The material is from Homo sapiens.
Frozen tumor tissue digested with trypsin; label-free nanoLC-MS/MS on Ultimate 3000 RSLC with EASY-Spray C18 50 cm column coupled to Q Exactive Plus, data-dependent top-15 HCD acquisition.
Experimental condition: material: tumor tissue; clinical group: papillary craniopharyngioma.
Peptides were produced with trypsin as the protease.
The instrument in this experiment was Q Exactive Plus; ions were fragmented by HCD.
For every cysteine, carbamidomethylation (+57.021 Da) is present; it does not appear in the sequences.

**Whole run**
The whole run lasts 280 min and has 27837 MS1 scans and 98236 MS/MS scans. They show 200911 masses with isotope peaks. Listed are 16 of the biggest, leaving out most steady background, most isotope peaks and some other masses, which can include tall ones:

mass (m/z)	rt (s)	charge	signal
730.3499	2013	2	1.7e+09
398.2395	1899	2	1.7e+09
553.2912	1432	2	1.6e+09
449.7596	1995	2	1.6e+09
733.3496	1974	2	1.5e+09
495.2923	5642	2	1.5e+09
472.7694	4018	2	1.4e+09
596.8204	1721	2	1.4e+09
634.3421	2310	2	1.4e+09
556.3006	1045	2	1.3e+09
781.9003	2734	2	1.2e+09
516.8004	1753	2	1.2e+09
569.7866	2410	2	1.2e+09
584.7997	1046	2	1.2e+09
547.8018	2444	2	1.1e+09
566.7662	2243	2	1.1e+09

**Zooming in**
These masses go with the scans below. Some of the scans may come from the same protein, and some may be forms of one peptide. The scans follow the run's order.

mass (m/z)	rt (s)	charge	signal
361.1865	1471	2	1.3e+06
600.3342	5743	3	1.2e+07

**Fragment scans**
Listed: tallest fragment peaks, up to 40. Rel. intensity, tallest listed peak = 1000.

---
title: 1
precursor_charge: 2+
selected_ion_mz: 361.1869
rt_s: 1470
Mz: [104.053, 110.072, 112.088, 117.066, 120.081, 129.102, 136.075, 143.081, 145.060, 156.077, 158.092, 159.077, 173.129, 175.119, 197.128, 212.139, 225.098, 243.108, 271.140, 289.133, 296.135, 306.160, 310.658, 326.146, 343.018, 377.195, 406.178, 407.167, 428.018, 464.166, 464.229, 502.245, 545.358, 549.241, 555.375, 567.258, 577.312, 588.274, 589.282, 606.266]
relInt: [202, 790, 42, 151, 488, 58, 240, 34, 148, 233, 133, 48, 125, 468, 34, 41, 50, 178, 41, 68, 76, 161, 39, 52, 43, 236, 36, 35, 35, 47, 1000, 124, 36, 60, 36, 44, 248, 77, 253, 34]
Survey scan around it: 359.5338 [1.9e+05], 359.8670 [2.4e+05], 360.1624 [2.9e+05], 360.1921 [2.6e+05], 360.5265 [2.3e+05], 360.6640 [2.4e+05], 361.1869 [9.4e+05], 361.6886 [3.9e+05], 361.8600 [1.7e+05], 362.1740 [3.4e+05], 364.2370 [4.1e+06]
Top candidate: GSLSAMR
Est. probability: 0.99
Alternative assignments: none close
From: Glutathione S-transferase kappa 1 (GSTK1, Q9Y2Q3)
Assigned peaks: 104.053 [immonium M], 112.088 [immonium R-NH3], 117.066 [a2], 145.060 [b2], 158.092 [y1-NH3], 159.077 [SA internal], 175.119 [y1], 289.133 [y2-NH3], 306.160 [y2], 377.195 [y3], 464.229 [y4], 577.312 [y5]

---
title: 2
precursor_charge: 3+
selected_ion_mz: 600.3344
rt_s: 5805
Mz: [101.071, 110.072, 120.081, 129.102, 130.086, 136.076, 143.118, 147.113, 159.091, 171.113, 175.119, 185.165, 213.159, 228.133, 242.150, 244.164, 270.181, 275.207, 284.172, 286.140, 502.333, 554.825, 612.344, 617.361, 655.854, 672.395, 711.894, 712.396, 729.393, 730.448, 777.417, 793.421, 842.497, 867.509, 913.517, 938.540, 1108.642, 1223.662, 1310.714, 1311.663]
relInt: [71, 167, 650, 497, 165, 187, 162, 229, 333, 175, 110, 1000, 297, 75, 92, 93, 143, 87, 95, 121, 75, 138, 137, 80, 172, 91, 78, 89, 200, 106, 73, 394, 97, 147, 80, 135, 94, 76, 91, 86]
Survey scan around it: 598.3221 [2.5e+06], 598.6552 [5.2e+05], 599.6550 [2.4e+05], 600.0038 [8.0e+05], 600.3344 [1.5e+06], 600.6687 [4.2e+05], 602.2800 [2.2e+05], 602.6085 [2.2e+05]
Top candidate: no peptide assigned

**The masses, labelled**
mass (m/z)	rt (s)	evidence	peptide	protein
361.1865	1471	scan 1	GSLSAMR	GSTK1
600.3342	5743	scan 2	unassigned	-